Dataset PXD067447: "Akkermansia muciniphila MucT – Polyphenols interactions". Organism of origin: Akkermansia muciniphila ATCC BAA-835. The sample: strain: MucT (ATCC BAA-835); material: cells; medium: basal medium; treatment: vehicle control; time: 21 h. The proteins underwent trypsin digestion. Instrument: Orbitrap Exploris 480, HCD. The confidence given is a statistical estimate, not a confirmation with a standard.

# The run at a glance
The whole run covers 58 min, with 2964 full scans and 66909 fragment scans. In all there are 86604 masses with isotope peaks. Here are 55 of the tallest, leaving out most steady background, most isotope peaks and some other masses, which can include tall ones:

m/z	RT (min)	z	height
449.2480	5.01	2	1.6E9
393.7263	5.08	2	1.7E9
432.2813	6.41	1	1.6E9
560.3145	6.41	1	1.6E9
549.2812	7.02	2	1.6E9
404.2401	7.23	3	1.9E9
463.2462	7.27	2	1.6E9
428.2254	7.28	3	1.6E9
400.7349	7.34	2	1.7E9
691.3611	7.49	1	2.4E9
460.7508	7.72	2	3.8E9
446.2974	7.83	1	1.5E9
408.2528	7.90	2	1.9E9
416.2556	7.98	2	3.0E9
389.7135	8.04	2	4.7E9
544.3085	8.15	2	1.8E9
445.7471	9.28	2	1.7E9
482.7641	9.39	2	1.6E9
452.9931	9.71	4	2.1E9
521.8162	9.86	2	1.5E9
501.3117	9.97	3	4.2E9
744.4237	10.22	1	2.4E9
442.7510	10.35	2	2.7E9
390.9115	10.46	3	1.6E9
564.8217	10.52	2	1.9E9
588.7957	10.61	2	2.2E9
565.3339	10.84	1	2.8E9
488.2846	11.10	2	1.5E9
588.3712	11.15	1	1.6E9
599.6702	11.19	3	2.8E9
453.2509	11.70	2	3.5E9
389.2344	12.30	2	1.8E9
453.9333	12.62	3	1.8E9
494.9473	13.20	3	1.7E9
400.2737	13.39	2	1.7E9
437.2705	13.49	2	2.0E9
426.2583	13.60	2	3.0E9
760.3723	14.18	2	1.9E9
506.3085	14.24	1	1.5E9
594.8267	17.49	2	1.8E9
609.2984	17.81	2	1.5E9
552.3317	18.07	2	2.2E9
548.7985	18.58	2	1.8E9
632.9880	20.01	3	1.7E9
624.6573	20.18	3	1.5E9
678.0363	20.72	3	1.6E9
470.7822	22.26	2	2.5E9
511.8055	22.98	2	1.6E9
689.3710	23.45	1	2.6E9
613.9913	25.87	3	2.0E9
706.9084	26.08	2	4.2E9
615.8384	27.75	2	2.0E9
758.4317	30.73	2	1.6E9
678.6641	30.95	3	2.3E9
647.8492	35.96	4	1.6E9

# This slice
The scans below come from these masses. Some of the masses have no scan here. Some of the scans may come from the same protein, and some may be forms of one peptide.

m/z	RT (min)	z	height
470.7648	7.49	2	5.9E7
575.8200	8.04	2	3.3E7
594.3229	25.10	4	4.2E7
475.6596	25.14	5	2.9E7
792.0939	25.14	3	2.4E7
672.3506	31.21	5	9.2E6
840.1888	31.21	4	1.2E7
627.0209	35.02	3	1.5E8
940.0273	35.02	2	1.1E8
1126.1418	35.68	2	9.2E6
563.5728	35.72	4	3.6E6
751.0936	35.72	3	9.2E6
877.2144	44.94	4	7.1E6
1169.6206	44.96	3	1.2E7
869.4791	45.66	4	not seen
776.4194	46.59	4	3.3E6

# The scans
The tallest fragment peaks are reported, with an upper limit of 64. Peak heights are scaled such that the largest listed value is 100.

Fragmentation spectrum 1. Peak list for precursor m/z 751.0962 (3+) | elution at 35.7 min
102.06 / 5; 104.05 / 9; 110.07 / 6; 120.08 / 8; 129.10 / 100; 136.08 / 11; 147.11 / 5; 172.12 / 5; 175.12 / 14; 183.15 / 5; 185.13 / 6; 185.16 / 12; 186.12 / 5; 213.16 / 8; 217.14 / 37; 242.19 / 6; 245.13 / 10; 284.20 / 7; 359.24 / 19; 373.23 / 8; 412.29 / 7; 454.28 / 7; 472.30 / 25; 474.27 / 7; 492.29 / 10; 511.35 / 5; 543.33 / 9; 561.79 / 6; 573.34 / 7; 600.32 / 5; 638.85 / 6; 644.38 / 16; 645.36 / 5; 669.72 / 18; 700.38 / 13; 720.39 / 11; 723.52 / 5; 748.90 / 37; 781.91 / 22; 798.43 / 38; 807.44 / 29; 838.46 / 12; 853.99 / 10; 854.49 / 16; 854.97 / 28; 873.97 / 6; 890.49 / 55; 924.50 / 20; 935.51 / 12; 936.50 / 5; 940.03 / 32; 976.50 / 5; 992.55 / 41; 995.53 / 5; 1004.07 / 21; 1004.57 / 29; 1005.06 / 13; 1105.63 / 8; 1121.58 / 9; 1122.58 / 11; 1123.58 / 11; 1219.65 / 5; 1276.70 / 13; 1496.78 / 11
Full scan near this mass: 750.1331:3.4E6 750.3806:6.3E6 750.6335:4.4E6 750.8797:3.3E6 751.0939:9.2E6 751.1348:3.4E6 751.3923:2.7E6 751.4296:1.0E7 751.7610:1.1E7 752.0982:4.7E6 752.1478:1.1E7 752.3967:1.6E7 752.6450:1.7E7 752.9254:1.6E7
Identified fragments: 175.12: y_1, 359.24: y_3, 474.27: y_4, 573.34: y_5, 644.38: y_6, 807.44: y_7, 992.55: y_9, 1276.70: y_12, 638.85: y_12^2+, 720.39: y_13^2+, 1496.78: y_14, 748.90: y_14^2+, 798.43: y_15^2+, 854.97: y_16^2+, 890.49: y_17^2+, 940.03: y_18^2+, 1004.07: y_19^2+, 669.72: y_19^3+, 245.13: b_2, 373.23: b_3, 472.30: b_4, 543.33: b_5, 454.28: b_4-18, 217.14: a_2, 185.13: AI internal, 185.16: IV-28 internal, 186.12: GK internal, 213.16: IV internal, 242.19: IK internal, 284.20: VAI internal, 412.29: IKVA internal, 104.05: immonium M, 136.08: immonium Y, 1004.57: y_19^2+ M+1
Suggested sequence: MIKVAIVGYGNIGKYAVDALR (very high)
Protein: Meso-diaminopimelate D-dehydrogenase (Amuc_0581, B2UPE1)

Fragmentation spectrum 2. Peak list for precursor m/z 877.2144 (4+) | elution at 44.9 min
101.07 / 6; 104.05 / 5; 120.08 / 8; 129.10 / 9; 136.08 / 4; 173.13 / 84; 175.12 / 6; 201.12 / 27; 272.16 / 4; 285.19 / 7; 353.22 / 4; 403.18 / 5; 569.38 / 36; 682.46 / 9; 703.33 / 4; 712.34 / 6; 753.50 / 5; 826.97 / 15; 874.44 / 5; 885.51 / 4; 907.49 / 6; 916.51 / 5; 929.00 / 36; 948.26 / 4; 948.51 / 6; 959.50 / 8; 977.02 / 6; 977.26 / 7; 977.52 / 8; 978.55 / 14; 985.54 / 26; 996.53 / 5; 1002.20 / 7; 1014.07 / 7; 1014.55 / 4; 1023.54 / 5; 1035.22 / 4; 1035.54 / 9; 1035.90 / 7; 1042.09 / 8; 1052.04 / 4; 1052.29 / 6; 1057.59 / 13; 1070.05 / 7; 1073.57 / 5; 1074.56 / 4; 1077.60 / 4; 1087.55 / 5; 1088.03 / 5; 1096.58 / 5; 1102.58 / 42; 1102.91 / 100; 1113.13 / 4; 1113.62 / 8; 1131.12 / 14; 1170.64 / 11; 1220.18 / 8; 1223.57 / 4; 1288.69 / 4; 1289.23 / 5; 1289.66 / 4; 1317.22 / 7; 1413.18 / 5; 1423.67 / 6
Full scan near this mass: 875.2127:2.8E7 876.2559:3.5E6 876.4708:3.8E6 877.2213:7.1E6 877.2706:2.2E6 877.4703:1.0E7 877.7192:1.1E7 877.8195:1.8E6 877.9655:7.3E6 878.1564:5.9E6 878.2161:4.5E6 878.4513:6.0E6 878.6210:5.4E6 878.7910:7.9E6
Identified fragments: 175.12: y_1, 569.38: y_5, 285.19: y_5^2+, 682.46: y_6, 753.50: y_7, 826.97: y_15^2+, 929.00: y_17^2+, 985.54: y_18^2+, 1042.09: y_19^2+, 1077.60: y_20^2+, 1113.13: y_21^2+, 1170.64: y_22^2+, 1220.18: y_23^2+, 1288.69: y_24^2+, 1317.22: y_25^2+, 1002.20: y_28^3+, 1035.22: y_29^3+, 1073.57: y_30^3+, 1102.58: y_31^3+, 201.12: b_2, 403.18: b_4, 1423.67: b_14, 712.34: b_14^2+, 1087.55: b_31^3+, 977.02: y_18-17^2+, 703.33: b_14-18^2+, 173.13: a_2, 977.52: y_18-17^2+ M+1, 1035.54: y_29^3+ M+1, 1102.91: y_31^3+ M+1
Suggested sequence: TVSDVEELGHVDAALLCTPTRSVEETALPLLAR (very high)
Protein: Meso-diaminopimelate D-dehydrogenase (Amuc_0581, B2UPE1)

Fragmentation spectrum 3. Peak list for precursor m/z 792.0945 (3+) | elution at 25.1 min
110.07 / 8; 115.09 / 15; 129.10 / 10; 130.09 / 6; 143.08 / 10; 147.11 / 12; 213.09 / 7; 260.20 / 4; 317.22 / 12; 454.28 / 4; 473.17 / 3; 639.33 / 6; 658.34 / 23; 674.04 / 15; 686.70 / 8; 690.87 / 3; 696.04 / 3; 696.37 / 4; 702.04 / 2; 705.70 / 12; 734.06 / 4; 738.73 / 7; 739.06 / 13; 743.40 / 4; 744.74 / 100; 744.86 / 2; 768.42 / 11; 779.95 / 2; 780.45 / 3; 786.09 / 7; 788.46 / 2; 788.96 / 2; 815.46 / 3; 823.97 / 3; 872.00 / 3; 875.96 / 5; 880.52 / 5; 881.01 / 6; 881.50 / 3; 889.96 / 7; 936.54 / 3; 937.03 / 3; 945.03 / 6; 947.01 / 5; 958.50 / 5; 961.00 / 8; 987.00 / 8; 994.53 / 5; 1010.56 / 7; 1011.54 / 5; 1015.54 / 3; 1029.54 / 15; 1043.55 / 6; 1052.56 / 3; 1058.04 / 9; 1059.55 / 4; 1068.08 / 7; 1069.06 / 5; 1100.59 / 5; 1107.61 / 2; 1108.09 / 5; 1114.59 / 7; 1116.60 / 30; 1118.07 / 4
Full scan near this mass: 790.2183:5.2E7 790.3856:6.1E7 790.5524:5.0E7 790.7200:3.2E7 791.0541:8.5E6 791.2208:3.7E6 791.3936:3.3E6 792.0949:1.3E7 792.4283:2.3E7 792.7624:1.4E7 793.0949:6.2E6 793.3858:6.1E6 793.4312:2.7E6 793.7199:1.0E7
Identified fragments: 147.11: y_1, 260.20: y_2, 317.22: y_3, 454.28: y_4, 994.53: y_10, 788.46: y_15^2+, 823.97: y_16^2+, 880.52: y_17^2+, 945.03: y_18^2+, 1010.56: y_19^2+, 1068.08: y_20^2+, 1116.60: y_21^2+, 744.74: y_21^3+, 768.42: y_22^3+, 143.08: b_2, 690.87: b_13^2+, 875.96: b_17^2+, 961.00: b_19^2+, 1029.54: b_20^2+, 1058.04: b_21^2+, 1114.59: b_22^2+, 129.10: y_1-18, 130.09: y_1-17, 779.95: y_15-17^2+, 815.46: y_16-17^2+, 872.00: y_17-17^2+, 936.54: y_18-17^2+, 1059.55: y_20-17^2+, 1107.61: y_21-18^2+, 1108.09: y_21-17^2+, 115.09: a_2, 786.09: precursor-18^3+, 213.09: PD internal, 473.17: PDME internal, 110.07: immonium H, 780.45: y_15-17^2+ M+1, 788.96: y_15^2+ M+1
Suggested sequence: AAPDMELAGIVRRPGSEAVHGIK (very high)
Protein: Meso-diaminopimelate D-dehydrogenase (Amuc_0581, B2UPE1)

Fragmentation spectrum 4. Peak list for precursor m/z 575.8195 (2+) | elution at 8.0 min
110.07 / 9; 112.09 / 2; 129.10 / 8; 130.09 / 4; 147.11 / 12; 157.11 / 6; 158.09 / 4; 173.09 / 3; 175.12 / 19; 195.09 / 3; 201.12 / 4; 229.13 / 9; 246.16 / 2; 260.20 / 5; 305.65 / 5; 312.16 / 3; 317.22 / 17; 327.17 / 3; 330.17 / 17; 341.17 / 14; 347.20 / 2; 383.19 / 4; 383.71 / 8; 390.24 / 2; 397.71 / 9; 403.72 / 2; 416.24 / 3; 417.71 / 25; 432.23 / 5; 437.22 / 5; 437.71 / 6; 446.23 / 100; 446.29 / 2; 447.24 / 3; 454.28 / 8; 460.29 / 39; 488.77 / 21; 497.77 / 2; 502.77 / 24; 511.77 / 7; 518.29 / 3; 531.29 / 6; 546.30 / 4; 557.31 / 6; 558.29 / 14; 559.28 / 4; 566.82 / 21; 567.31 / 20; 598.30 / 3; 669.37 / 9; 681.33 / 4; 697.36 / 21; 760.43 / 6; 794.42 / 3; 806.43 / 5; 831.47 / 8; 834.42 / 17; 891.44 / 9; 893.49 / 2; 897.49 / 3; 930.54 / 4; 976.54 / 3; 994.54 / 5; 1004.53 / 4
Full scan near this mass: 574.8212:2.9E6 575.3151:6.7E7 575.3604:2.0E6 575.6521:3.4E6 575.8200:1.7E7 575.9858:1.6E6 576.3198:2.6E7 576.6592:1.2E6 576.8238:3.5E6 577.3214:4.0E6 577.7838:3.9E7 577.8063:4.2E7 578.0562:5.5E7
Relative to scan 3, the neutral mass is about 1223.64 Da lighter. Shared peaks include that scan's y_1, y_2, y_3, y_4 and y_10. Shifted by that mass, divided by the ion's charge: that scan's b_20^2+ to 417.71 (b_8^2+ here), b_21^2+ to 446.23 (b_9^2+ here), b_22^2+ to 502.77 (b_10^2+ here).
Identified fragments: 147.11: y_1, 260.20: y_2, 317.22: y_3, 454.28: y_4, 897.49: y_9, 994.54: y_10, 497.77: y_10^2+, 697.36: b_7, 834.42: b_8, 417.71: b_8^2+, 891.44: b_9, 446.23: b_9^2+, 1004.53: b_10, 502.77: b_10^2+, 129.10: y_1-18, 130.09: y_1-17, 488.77: y_10-18^2+, 437.22: b_9-18^2+, 437.71: b_9-17^2+, 669.37: a_7, 806.43: a_8, 976.54: a_10, 566.82: precursor-18^2+, 567.31: precursor-17^2+, 195.09: HG internal, 110.07: immonium H, 112.09: immonium R-17
Suggested sequence: RPGSEAVHGIK (very high)
Protein: Meso-diaminopimelate D-dehydrogenase (Amuc_0581, B2UPE1)

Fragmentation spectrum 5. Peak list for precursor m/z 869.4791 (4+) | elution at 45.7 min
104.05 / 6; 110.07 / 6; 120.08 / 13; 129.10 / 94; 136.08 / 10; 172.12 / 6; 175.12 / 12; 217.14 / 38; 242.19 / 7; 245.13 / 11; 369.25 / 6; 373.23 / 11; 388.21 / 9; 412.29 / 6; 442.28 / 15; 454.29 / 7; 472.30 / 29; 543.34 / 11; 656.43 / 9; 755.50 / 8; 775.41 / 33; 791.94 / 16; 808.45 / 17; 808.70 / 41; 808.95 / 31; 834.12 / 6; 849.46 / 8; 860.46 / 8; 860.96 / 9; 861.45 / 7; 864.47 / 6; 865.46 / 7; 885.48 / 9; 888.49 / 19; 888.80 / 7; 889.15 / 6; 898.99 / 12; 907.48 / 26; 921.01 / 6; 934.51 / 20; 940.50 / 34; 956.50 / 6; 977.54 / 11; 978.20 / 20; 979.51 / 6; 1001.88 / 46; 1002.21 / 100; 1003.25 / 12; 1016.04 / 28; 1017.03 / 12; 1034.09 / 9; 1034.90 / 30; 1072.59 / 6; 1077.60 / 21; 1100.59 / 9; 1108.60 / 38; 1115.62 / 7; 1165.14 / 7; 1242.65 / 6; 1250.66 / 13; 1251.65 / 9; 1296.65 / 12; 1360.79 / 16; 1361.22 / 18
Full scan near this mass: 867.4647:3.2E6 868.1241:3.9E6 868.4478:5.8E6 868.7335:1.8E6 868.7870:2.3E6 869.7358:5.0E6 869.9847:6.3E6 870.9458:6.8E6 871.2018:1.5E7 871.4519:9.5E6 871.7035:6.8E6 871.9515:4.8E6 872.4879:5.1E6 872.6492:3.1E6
Against scan 1, the neutral mass is about 1223.62 Da heavier. The peaks in common include scan 1's b_2, b_3, b_4, b_5 and y_1. Shifted by that mass, divided by the ion's charge: that scan's y_12^2+ to 1250.66 (y_24^2+ here), y_19^3+ to 1077.60 (y_31^3+ here).
Identified fragments: 175.12: y_1, 888.49: y_8, 1100.59: y_10, 1242.65: y_12, 791.94: y_15^2+, 849.46: y_16^2+, 898.99: y_17^2+, 934.51: y_18^2+, 1016.04: y_19^2+, 1108.60: y_21^2+, 1165.14: y_22^2+, 1250.66: y_24^2+, 834.12: y_24^3+, 907.48: y_26^3+, 940.50: y_27^3+, 978.20: y_28^3+, 1001.88: y_29^3+, 1034.90: y_30^3+, 1077.60: y_31^3+, 808.45: y_31^4+, 245.13: b_2, 373.23: b_3, 472.30: b_4, 543.34: b_5, 656.43: b_6, 755.50: b_7, 454.29: b_4-18, 217.14: a_2, 242.19: IK internal, 412.29: IKVA internal, 104.05: immonium M, 136.08: immonium Y, 808.70: y_31^4+ M+1, 808.95: y_31^4+ M+2, 1002.21: y_29^3+ M+1
Suggested sequence: MIKVAIVGYGNIGKYAVDALRAAPDMELAGIVR (very high)
Protein: Meso-diaminopimelate D-dehydrogenase (Amuc_0581, B2UPE1)

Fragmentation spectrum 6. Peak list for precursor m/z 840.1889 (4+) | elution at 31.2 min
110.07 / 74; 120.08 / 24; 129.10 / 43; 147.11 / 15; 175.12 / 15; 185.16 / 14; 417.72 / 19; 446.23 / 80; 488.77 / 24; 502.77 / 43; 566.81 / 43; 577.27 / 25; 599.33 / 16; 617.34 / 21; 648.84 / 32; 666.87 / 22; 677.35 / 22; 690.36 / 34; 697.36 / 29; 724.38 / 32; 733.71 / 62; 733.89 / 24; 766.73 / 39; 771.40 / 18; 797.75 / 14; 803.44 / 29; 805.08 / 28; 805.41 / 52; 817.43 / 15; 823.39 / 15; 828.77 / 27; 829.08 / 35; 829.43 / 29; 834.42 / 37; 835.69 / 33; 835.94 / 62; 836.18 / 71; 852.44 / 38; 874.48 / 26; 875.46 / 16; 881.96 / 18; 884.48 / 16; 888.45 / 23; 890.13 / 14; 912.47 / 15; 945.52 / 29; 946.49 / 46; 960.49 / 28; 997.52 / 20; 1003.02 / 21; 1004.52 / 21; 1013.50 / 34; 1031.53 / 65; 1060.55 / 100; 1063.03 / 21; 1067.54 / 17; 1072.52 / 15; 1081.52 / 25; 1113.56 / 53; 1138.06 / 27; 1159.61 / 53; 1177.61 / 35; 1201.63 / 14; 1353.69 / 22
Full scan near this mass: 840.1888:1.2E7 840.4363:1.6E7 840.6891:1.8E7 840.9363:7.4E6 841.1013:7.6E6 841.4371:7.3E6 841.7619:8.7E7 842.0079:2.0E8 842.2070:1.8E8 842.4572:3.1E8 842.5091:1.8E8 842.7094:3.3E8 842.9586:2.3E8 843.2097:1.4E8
Relative to scan 4, the neutral mass is about 2207.10 Da heavier. Shared peaks include scan 4's b_7, b_8, b_8^2+, b_9^2+, b_10 and b_10^2+.
Identified fragments: 175.12: y_1, 577.27: y_5, 690.36: y_6, 803.44: y_7, 874.48: y_8, 945.52: y_9, 1060.55: y_10, 1159.61: y_11, 648.84: y_12^2+, 1353.69: y_13, 677.35: y_13^2+, 733.89: y_14^2+, 912.47: y_17^2+, 1013.50: y_19^2+, 1063.03: y_20^2+, 1113.56: y_21^2+, 1177.61: y_22^2+, 697.36: b_7, 834.42: b_8, 417.72: b_8^2+, 446.23: b_9^2+, 1004.52: b_10, 502.77: b_10^2+, 566.81: b_11^2+, 617.34: b_12^2+, 666.87: b_13^2+, 817.43: b_16^2+, 881.96: b_17^2+, 946.49: b_18^2+, 1003.02: b_19^2+, 1031.53: b_20^2+, 733.71: b_21^3+, 766.73: b_22^3+, 805.08: b_23^3+, 828.77: b_24^3+, 852.44: b_25^3+, 890.13: b_26^3+, 835.69: precursor-18^4+, 835.94: precursor-17^4+, 110.07: immonium H, 805.41: b_23^3+ M+1, 836.18: precursor-17^4+ M+1
Suggested sequence: RPGSEAVHGIKTVSDVEELGHVDAALLCTPTR (very high)
Protein: Meso-diaminopimelate D-dehydrogenase (Amuc_0581, B2UPE1)

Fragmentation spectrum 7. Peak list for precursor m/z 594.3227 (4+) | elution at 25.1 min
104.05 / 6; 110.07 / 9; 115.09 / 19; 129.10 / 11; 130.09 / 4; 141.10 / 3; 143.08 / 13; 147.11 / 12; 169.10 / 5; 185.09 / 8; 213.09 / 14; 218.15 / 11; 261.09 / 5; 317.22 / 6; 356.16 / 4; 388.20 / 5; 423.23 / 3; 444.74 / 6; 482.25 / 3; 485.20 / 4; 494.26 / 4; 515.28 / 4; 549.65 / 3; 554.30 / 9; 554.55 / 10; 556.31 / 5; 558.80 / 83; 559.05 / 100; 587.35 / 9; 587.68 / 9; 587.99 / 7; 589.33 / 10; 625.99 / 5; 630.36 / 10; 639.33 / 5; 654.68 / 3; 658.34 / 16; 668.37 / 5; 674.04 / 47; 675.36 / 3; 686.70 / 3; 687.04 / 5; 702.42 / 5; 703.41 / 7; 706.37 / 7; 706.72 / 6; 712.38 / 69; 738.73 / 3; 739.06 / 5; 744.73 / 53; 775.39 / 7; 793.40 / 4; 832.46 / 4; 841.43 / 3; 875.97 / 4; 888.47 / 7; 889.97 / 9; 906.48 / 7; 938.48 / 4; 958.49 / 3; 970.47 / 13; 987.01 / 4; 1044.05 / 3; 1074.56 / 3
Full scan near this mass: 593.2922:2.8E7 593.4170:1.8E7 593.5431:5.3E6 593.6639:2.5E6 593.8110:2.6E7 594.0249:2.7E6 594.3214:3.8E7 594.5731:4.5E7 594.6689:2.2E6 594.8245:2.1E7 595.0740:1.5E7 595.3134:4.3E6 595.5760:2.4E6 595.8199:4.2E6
The same neutral mass as scan 3, at another charge and at about the same time. Recurring here: scan 3's b_2, y_1, y_3 and y_21^3+.
Identified fragments: 147.11: y_1, 317.22: y_3, 549.65: y_16^3+, 587.35: y_17^3+, 630.36: y_18^3+, 674.04: y_19^3+, 712.38: y_20^3+, 744.73: y_21^3+, 558.80: y_21^4+, 143.08: b_2, 129.10: y_1-18, 130.09: y_1-17, 115.09: a_2, 104.05: immonium M, 110.07: immonium H, 559.05: y_21^4+ M+1
Suggested sequence: AAPDMELAGIVRRPGSEAVHGIK (high)
Protein: Meso-diaminopimelate D-dehydrogenase (Amuc_0581, B2UPE1)

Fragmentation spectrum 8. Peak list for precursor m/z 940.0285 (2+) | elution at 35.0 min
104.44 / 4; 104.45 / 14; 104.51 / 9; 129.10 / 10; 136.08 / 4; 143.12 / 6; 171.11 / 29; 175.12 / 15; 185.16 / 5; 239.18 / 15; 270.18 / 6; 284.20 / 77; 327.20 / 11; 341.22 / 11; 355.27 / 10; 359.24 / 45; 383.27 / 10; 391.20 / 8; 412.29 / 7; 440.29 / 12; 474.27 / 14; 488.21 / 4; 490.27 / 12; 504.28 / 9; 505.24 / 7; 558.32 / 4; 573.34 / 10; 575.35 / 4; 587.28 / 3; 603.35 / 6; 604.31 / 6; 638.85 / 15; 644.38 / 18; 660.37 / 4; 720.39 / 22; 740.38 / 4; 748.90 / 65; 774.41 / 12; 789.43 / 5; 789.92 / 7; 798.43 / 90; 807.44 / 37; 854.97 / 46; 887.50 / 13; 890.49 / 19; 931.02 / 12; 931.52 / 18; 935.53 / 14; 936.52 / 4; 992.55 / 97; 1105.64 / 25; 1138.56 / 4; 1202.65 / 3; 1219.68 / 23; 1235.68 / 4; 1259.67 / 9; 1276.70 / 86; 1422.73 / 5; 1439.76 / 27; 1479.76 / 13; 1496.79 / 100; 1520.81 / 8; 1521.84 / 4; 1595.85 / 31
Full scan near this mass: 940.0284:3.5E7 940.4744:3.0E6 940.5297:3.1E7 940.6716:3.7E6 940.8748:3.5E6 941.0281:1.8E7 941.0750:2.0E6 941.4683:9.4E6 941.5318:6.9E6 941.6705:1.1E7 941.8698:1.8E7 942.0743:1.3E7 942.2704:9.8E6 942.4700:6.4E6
Relative to scan 1, the neutral mass is about 372.22 Da lighter. The peaks in common include scan 1's y_12, y_12^2+, y_13^2+, y_14, y_14^2+, y_15^2+, y_16^2+ and y_17^2+. Shifted by that mass: scan 1's b_5 to 171.11 (b_2 here).
Identified fragments: 175.12: y_1, 359.24: y_3, 474.27: y_4, 573.34: y_5, 644.38: y_6, 807.44: y_7, 935.53: y_8, 992.55: y_9, 1105.64: y_10, 1219.68: y_11, 1276.70: y_12, 638.85: y_12^2+, 1439.76: y_13, 720.39: y_13^2+, 1496.79: y_14, 748.90: y_14^2+, 1595.85: y_15, 798.43: y_15^2+, 854.97: y_16^2+, 890.49: y_17^2+, 171.11: b_2, 284.20: b_3, 383.27: b_4, 440.29: b_5, 603.35: b_6, 660.37: b_7, 774.41: b_8, 887.50: b_9, 1235.68: b_12, 1520.81: b_15, 789.43: y_7-18, 1202.65: y_11-17, 1259.67: y_12-17, 1422.73: y_13-17, 1479.76: y_14-17, 740.38: y_14-17^2+, 789.92: y_15-17^2+, 143.12: a_2, 355.27: a_4, 412.29: a_5, 575.35: a_6, 931.02: precursor-18^2+, 931.52: precursor-17^2+, 270.18: IVG internal, 341.22: AIVG internal, 136.08: immonium Y
Suggested sequence: VAIVGYGNIGKYAVDALR (very high)
Protein: Meso-diaminopimelate D-dehydrogenase (Amuc_0581, B2UPE1)

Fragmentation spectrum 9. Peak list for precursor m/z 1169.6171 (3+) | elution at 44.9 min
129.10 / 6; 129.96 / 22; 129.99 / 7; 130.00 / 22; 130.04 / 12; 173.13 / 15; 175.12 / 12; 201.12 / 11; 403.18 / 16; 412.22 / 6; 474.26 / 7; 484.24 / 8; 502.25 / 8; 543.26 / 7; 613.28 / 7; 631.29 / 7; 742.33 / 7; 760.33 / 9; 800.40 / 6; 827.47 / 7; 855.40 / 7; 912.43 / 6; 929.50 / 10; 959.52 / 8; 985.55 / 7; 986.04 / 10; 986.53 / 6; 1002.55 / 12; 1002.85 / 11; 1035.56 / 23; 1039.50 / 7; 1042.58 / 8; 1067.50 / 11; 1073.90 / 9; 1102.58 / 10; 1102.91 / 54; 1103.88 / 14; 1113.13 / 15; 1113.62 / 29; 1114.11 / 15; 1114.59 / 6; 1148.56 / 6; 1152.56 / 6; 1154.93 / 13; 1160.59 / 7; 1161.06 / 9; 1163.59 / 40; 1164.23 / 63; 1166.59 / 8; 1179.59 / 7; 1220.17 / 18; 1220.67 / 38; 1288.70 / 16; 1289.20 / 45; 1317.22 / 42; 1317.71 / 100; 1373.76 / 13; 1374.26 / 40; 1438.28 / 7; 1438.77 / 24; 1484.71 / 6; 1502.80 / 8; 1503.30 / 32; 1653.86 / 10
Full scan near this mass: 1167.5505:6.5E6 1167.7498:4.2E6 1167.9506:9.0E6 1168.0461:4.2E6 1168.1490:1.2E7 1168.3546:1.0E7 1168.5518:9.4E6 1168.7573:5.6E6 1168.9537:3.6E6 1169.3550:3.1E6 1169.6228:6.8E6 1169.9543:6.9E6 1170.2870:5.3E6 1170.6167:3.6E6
Identified fragments: no ion series assigned
Suggested sequence: no reliable match

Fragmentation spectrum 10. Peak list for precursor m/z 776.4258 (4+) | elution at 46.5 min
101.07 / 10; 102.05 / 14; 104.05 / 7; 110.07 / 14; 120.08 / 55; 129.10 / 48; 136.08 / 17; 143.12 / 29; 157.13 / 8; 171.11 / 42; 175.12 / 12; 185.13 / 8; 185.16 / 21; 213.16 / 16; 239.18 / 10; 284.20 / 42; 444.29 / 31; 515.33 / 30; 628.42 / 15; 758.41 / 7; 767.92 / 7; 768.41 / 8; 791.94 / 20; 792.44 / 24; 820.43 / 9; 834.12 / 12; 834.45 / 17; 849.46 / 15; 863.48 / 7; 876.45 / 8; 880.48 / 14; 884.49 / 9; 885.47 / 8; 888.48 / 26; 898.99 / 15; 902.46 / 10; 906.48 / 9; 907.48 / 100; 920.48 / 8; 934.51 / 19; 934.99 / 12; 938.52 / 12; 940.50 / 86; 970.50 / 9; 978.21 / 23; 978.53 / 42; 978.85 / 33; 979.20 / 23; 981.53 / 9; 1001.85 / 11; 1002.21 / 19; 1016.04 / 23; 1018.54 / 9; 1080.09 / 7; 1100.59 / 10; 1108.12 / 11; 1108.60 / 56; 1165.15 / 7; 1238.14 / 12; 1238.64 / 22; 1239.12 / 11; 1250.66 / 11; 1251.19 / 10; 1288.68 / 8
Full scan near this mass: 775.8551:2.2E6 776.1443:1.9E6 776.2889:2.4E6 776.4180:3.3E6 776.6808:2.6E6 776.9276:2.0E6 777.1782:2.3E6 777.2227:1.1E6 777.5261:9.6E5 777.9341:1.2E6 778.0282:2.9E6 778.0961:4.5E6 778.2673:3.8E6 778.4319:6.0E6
Compared with scan 5, this peptide measures about 372.21 Da lighter. Shared peaks include scan 5's y_19^2+, y_21^2+, y_22^2+, y_24^2+, y_24^3+, y_26^3+, y_27^3+ and y_28^3+.
Identified fragments: 175.12: y_1, 444.29: y_4, 515.33: y_5, 628.42: y_6, 1100.59: y_10, 791.94: y_15^2+, 849.46: y_16^2+, 898.99: y_17^2+, 934.51: y_18^2+, 1016.04: y_19^2+, 1080.09: y_20^2+, 1108.60: y_21^2+, 1165.15: y_22^2+, 1250.66: y_24^2+, 834.12: y_24^3+, 907.48: y_26^3+, 940.50: y_27^3+, 978.21: y_28^3+, 171.11: b_2, 284.20: b_3, 1238.14: b_24^2+, 1288.68: b_13-18, 143.12: a_2, 157.13: AI-28 internal, 185.13: AI internal, 185.16: IV-28 internal, 213.16: IV internal, 102.05: immonium E, 104.05: immonium M, 136.08: immonium Y, 792.44: y_15^2+ M+1, 1238.64: b_24^2+ M+1
Suggested sequence: VAIVGYGNIGKYAVDALRAAPDMELAGIVR (very high)
Protein: Meso-diaminopimelate D-dehydrogenase (Amuc_0581, B2UPE1)

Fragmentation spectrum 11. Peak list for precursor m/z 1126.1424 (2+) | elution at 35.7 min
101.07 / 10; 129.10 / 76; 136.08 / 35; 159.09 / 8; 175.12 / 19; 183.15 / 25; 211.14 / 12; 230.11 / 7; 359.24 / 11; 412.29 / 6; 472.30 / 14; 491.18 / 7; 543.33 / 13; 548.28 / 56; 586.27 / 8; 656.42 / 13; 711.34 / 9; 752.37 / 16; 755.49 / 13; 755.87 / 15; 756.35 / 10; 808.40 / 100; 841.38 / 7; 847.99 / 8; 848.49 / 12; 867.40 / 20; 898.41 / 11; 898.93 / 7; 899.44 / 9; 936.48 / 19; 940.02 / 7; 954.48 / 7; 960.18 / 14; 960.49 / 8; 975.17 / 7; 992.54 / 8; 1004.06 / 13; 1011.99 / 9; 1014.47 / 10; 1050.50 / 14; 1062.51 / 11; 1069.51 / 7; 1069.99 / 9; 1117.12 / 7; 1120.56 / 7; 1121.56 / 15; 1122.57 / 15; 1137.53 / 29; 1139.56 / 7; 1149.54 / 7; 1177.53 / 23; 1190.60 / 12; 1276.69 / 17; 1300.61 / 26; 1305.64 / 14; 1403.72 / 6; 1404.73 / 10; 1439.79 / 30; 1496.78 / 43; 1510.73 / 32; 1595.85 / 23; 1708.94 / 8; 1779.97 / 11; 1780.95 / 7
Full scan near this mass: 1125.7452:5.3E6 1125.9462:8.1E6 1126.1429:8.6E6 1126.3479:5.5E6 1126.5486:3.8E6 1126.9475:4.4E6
Same neutral mass as scan 1, at another charge and at about the same time. Shared peaks include that scan's b_5, y_1, y_3, y_9, y_12, y_14, y_18^2+ and y_19^2+.
Identified fragments: 175.12: y_1, 359.24: y_3, 992.54: y_9, 1276.69: y_12, 1439.79: y_13, 1496.78: y_14, 1595.85: y_15, 1708.94: y_16, 1779.97: y_17, 940.02: y_18^2+, 1004.06: y_19^2+, 472.30: b_4, 543.33: b_5, 656.42: b_6, 755.49: b_7, 1117.12: precursor-18^2+, 412.29: IKVA internal, 136.08: immonium Y
Suggested sequence: MIKVAIVGYGNIGKYAVDALR (very high)
Protein: Meso-diaminopimelate D-dehydrogenase (Amuc_0581, B2UPE1)

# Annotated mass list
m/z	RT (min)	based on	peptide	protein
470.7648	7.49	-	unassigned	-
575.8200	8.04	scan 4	RPGSEAVHGIK	Meso-diaminopimelate D-dehydrogenase (B2UPE1)
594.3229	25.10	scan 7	AAPDMELAGIVRRPGSEAVHGIK	Meso-diaminopimelate D-dehydrogenase (B2UPE1)
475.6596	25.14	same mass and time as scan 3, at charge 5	AAPDMELAGIVRRPGSEAVHGIK	Meso-diaminopimelate D-dehydrogenase (B2UPE1)
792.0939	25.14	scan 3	AAPDMELAGIVRRPGSEAVHGIK	Meso-diaminopimelate D-dehydrogenase (B2UPE1)
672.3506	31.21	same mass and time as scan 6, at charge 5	RPGSEAVHGIKTVSDVEELGHVDAALLCTPTR	Meso-diaminopimelate D-dehydrogenase (B2UPE1)
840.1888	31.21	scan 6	RPGSEAVHGIKTVSDVEELGHVDAALLCTPTR	Meso-diaminopimelate D-dehydrogenase (B2UPE1)
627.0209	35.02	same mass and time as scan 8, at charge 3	VAIVGYGNIGKYAVDALR	Meso-diaminopimelate D-dehydrogenase (B2UPE1)
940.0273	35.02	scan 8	VAIVGYGNIGKYAVDALR	Meso-diaminopimelate D-dehydrogenase (B2UPE1)
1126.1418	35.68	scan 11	MIKVAIVGYGNIGKYAVDALR	Meso-diaminopimelate D-dehydrogenase (B2UPE1)
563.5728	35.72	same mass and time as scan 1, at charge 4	MIKVAIVGYGNIGKYAVDALR	Meso-diaminopimelate D-dehydrogenase (B2UPE1)
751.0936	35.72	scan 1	MIKVAIVGYGNIGKYAVDALR	Meso-diaminopimelate D-dehydrogenase (B2UPE1)
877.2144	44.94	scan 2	TVSDVEELGHVDAALLCTPTRSVEETALPLLAR	Meso-diaminopimelate D-dehydrogenase (B2UPE1)
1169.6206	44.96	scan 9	unassigned	-
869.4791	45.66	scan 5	MIKVAIVGYGNIGKYAVDALRAAPDMELAGIVR	Meso-diaminopimelate D-dehydrogenase (B2UPE1)
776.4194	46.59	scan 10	VAIVGYGNIGKYAVDALRAAPDMELAGIVR	Meso-diaminopimelate D-dehydrogenase (B2UPE1)

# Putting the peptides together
- Scans 1, 2, 3, 4, 5, 6, 7, 8, 10 and 11: 8 peptides of Meso-diaminopimelate D-dehydrogenase (Amuc_0581, B2UPE1). These scans cover residues 1-77 of its 293 residues.